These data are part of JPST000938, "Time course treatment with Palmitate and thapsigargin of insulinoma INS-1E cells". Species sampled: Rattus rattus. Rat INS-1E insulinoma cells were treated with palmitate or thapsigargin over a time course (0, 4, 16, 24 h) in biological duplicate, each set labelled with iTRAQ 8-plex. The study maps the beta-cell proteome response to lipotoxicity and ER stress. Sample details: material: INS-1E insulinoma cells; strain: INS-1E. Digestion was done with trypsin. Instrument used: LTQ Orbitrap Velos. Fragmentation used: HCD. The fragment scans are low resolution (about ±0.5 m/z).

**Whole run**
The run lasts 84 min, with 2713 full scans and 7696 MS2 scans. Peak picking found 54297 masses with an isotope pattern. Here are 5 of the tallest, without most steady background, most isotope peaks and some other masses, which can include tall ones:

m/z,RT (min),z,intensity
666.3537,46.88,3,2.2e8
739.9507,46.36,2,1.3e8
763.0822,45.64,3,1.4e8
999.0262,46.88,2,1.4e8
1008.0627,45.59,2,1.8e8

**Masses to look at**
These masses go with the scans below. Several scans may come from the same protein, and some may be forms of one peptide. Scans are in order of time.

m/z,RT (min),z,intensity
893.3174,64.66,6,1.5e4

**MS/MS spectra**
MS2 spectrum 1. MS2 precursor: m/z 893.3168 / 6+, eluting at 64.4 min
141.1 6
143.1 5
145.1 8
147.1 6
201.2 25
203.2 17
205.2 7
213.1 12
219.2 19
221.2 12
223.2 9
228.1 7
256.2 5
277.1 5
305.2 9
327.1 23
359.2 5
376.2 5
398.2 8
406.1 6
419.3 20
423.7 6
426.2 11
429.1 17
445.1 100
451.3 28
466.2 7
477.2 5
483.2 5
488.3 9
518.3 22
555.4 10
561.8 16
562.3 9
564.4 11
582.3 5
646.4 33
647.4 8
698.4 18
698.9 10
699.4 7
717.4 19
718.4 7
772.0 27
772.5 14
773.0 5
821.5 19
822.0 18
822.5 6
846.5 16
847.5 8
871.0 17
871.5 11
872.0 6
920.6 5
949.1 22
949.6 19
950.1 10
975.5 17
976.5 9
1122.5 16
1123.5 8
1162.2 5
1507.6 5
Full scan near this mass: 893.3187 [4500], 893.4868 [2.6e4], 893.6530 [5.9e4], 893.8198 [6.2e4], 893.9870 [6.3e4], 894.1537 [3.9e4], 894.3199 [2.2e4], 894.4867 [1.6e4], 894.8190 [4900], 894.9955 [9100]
Rank 1: [iTRAQ8plex]-C[Carbamidomethyl]LLC[Carbamidomethyl]QK[iTRAQ8plex]EFVSESGVK[iTRAQ8plex]YHINSIHAEDWFVVNPTTTK[iTRAQ8plex] selected as M+1
ID confidence: very low
Alternatives: [iTRAQ8plex]-DNLK[iTRAQ8plex]SEFHLENLAVC[Carbamidomethyl]GSNLFTAGTETTSTTLRFGLLLLMK[iTRAQ8plex], very low
The fragments do not clearly separate these candidates.
From: Zinc finger protein 512 (Zfp512, A0A8I6A0X6, Rattus norvegicus), if the peptide is right
Identified fragments (top candidate): 327.1: y3(2+); 426.2: y5(2+) or b4(2+); 451.3: y1; 483.2: y6(2+); 582.3: y8(2+); 871.0: y12(2+)

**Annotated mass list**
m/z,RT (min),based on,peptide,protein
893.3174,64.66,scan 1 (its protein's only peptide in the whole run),[iTRAQ8plex]-C[Carbamidomethyl]LLC[Carbamidomethyl]QK[iTRAQ8plex]EFVSESGVK[iTRAQ8plex]YHINSIHAEDWFVVNPTTTK[iTRAQ8plex] selected as M+1 (only a guess),"Zfp512, if the peptide is right (rests on one peptide)"